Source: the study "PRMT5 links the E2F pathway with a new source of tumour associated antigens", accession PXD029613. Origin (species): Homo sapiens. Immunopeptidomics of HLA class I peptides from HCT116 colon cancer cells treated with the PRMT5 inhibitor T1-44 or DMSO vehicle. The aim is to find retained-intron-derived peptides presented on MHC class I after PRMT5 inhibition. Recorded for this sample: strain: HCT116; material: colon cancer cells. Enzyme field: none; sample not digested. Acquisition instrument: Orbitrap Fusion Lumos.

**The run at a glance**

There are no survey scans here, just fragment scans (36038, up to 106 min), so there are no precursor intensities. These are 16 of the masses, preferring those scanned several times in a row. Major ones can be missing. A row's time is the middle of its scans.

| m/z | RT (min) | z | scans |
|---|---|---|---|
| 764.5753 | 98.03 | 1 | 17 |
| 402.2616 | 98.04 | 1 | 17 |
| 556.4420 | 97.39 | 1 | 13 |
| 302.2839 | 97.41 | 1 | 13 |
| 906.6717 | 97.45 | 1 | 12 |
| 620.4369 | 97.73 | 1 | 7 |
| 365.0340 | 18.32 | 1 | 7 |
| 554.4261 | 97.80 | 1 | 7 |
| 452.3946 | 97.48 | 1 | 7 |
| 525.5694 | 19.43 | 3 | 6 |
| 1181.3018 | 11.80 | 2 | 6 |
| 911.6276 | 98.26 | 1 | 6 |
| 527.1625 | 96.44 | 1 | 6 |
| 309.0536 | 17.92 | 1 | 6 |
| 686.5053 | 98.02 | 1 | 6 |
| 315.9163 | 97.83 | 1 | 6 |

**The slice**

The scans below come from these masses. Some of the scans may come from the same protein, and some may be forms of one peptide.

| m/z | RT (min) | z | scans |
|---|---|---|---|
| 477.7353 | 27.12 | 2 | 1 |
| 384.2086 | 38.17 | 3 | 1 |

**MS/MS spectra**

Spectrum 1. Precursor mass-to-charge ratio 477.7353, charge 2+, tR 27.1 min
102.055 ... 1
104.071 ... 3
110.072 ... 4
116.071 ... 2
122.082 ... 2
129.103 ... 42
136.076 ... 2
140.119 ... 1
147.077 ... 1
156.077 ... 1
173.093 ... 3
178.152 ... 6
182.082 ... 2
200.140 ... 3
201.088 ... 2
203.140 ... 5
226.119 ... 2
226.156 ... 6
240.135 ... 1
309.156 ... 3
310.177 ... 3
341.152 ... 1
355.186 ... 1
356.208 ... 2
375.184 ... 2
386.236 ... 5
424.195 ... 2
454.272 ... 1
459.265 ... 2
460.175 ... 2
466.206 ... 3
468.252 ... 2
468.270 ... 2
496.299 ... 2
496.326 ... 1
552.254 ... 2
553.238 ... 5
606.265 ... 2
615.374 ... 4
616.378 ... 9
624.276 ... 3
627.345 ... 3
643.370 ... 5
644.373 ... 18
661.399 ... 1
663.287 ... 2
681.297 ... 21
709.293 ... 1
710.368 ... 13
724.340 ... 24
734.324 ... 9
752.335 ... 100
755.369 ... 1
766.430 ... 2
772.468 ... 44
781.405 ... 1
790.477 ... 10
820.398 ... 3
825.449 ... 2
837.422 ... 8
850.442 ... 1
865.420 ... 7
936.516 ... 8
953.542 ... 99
Labelled peaks: 752.34 (b8) | 724.34 (a8) | 681.30 (b7) | 734.32 (b8-H2O) | 837.42 (a9) | 865.42 (b9) | 203.14 (y2) | 553.24 (b5) | 110.07 (immonium H) | 624.28 (b6) | 466.21 (b4) | 173.09 (a2) | 663.29 (b7-H2O) | 201.09 (b2) | 606.27 (b6-H2O) | 424.20 (internal-QHSA) | 102.06 (immonium E) | 341.15 (b7++)
Possible sequences: {"AEQHSAGAIA": "98%"}
Source protein: Signal-induced proliferation-associated 1-like protein 3 (SIPA1L3, O60292)

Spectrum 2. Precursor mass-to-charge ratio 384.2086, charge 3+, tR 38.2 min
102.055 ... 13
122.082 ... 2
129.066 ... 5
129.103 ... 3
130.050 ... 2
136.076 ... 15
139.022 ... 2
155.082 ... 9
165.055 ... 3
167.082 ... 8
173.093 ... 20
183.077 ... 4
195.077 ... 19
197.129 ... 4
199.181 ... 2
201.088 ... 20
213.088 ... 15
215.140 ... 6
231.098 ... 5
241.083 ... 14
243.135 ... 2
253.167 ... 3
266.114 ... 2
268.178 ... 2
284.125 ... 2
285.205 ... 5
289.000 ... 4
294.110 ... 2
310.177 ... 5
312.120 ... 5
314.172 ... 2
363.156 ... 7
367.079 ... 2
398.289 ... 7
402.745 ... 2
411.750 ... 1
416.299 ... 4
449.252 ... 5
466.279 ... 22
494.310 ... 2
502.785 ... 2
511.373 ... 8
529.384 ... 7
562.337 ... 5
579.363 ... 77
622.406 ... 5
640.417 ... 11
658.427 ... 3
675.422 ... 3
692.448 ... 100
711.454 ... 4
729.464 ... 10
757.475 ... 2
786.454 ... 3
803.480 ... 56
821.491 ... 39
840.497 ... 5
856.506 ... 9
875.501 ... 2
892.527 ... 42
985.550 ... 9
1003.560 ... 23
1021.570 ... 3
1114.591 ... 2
Labelled peaks: 692.45 (y5) | 579.36 (y4) | 803.48 (y6-H2O) | 892.53 (y7) | 821.49 (y6) | 1003.56 (y8-H2O) | 466.28 (y3) | 173.09 (internal-EA-CO) | 201.09 (internal-EA) | 136.08 (immonium Y) | 241.08 (b2-H2O) | 102.06 (a1) | 511.37 (internal-IIRK) | 398.29 (internal-IRK) | 215.14 (internal-EI-CO) | 231.10 (a2) | 312.12 (b3-H2O) | 562.34 (y4-NH3) | 310.18 (y2) | 285.21 (internal-RK) | 449.25 (y3-NH3) | 183.08 (internal-EA-H2O) | 675.42 (y5-NH3) | 1021.57 (y8) | 314.17 (internal-AEI) | 875.50 (y7-NH3) | 243.14 (internal-EI)
Possible sequences: {"EEAEIIRKY": "99%"}
Source protein: Poly [ADP-ribose] polymerase 1 (PARP1, P09874)

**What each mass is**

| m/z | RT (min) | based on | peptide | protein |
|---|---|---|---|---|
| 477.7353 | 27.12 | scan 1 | AEQHSAGAIA | SIPA1L3 |
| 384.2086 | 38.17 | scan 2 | EEAEIIRKY | PARP1 |